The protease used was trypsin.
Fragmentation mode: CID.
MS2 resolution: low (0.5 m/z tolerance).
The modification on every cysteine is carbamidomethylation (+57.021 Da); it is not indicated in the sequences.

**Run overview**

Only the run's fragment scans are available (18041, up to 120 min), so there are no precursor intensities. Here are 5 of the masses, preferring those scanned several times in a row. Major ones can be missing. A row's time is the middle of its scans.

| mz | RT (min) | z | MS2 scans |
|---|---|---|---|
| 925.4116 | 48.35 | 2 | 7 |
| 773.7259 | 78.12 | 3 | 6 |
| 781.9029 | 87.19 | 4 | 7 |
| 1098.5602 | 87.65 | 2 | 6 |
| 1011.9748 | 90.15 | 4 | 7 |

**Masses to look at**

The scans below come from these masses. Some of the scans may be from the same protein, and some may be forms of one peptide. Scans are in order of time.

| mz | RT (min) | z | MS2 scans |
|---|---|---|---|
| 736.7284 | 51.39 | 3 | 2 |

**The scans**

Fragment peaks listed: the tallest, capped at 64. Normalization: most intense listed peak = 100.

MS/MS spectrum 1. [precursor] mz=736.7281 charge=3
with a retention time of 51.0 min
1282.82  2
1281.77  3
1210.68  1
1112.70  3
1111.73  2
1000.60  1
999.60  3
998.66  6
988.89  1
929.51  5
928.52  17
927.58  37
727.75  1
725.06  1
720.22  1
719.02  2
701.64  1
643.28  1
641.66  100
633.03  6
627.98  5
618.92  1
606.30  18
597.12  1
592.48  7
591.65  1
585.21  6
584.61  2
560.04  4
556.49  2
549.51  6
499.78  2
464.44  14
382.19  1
What each peak is: 927.58 (y7), 464.44 (y7++), 549.51 (y9++ +GI), 1210.68 (y10 +L), 606.30 (y10++), 998.66 (b9), 1111.73 (b10 +L), 585.21 (b11++ +G), 1281.77 (b12 +I), 641.66 (b12++), 928.52 (y7 13C), 999.60 (b9 13C), 1282.82 (b12 13C)
Best hit: NVVVDTLKELGIEQ(deam)M(ox)VFTR
Estimated probability: 0.30
Next best: NVVVDTLKELGIEQM(ox)VFTR at M+1, 0.10; none of these, 0.60
Either deamidation, or the instrument picked a heavier isotope.

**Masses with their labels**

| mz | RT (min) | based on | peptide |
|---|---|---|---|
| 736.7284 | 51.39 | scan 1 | NVVVDTLKELGIEQ(deam)M(ox)VFTR (only a guess) |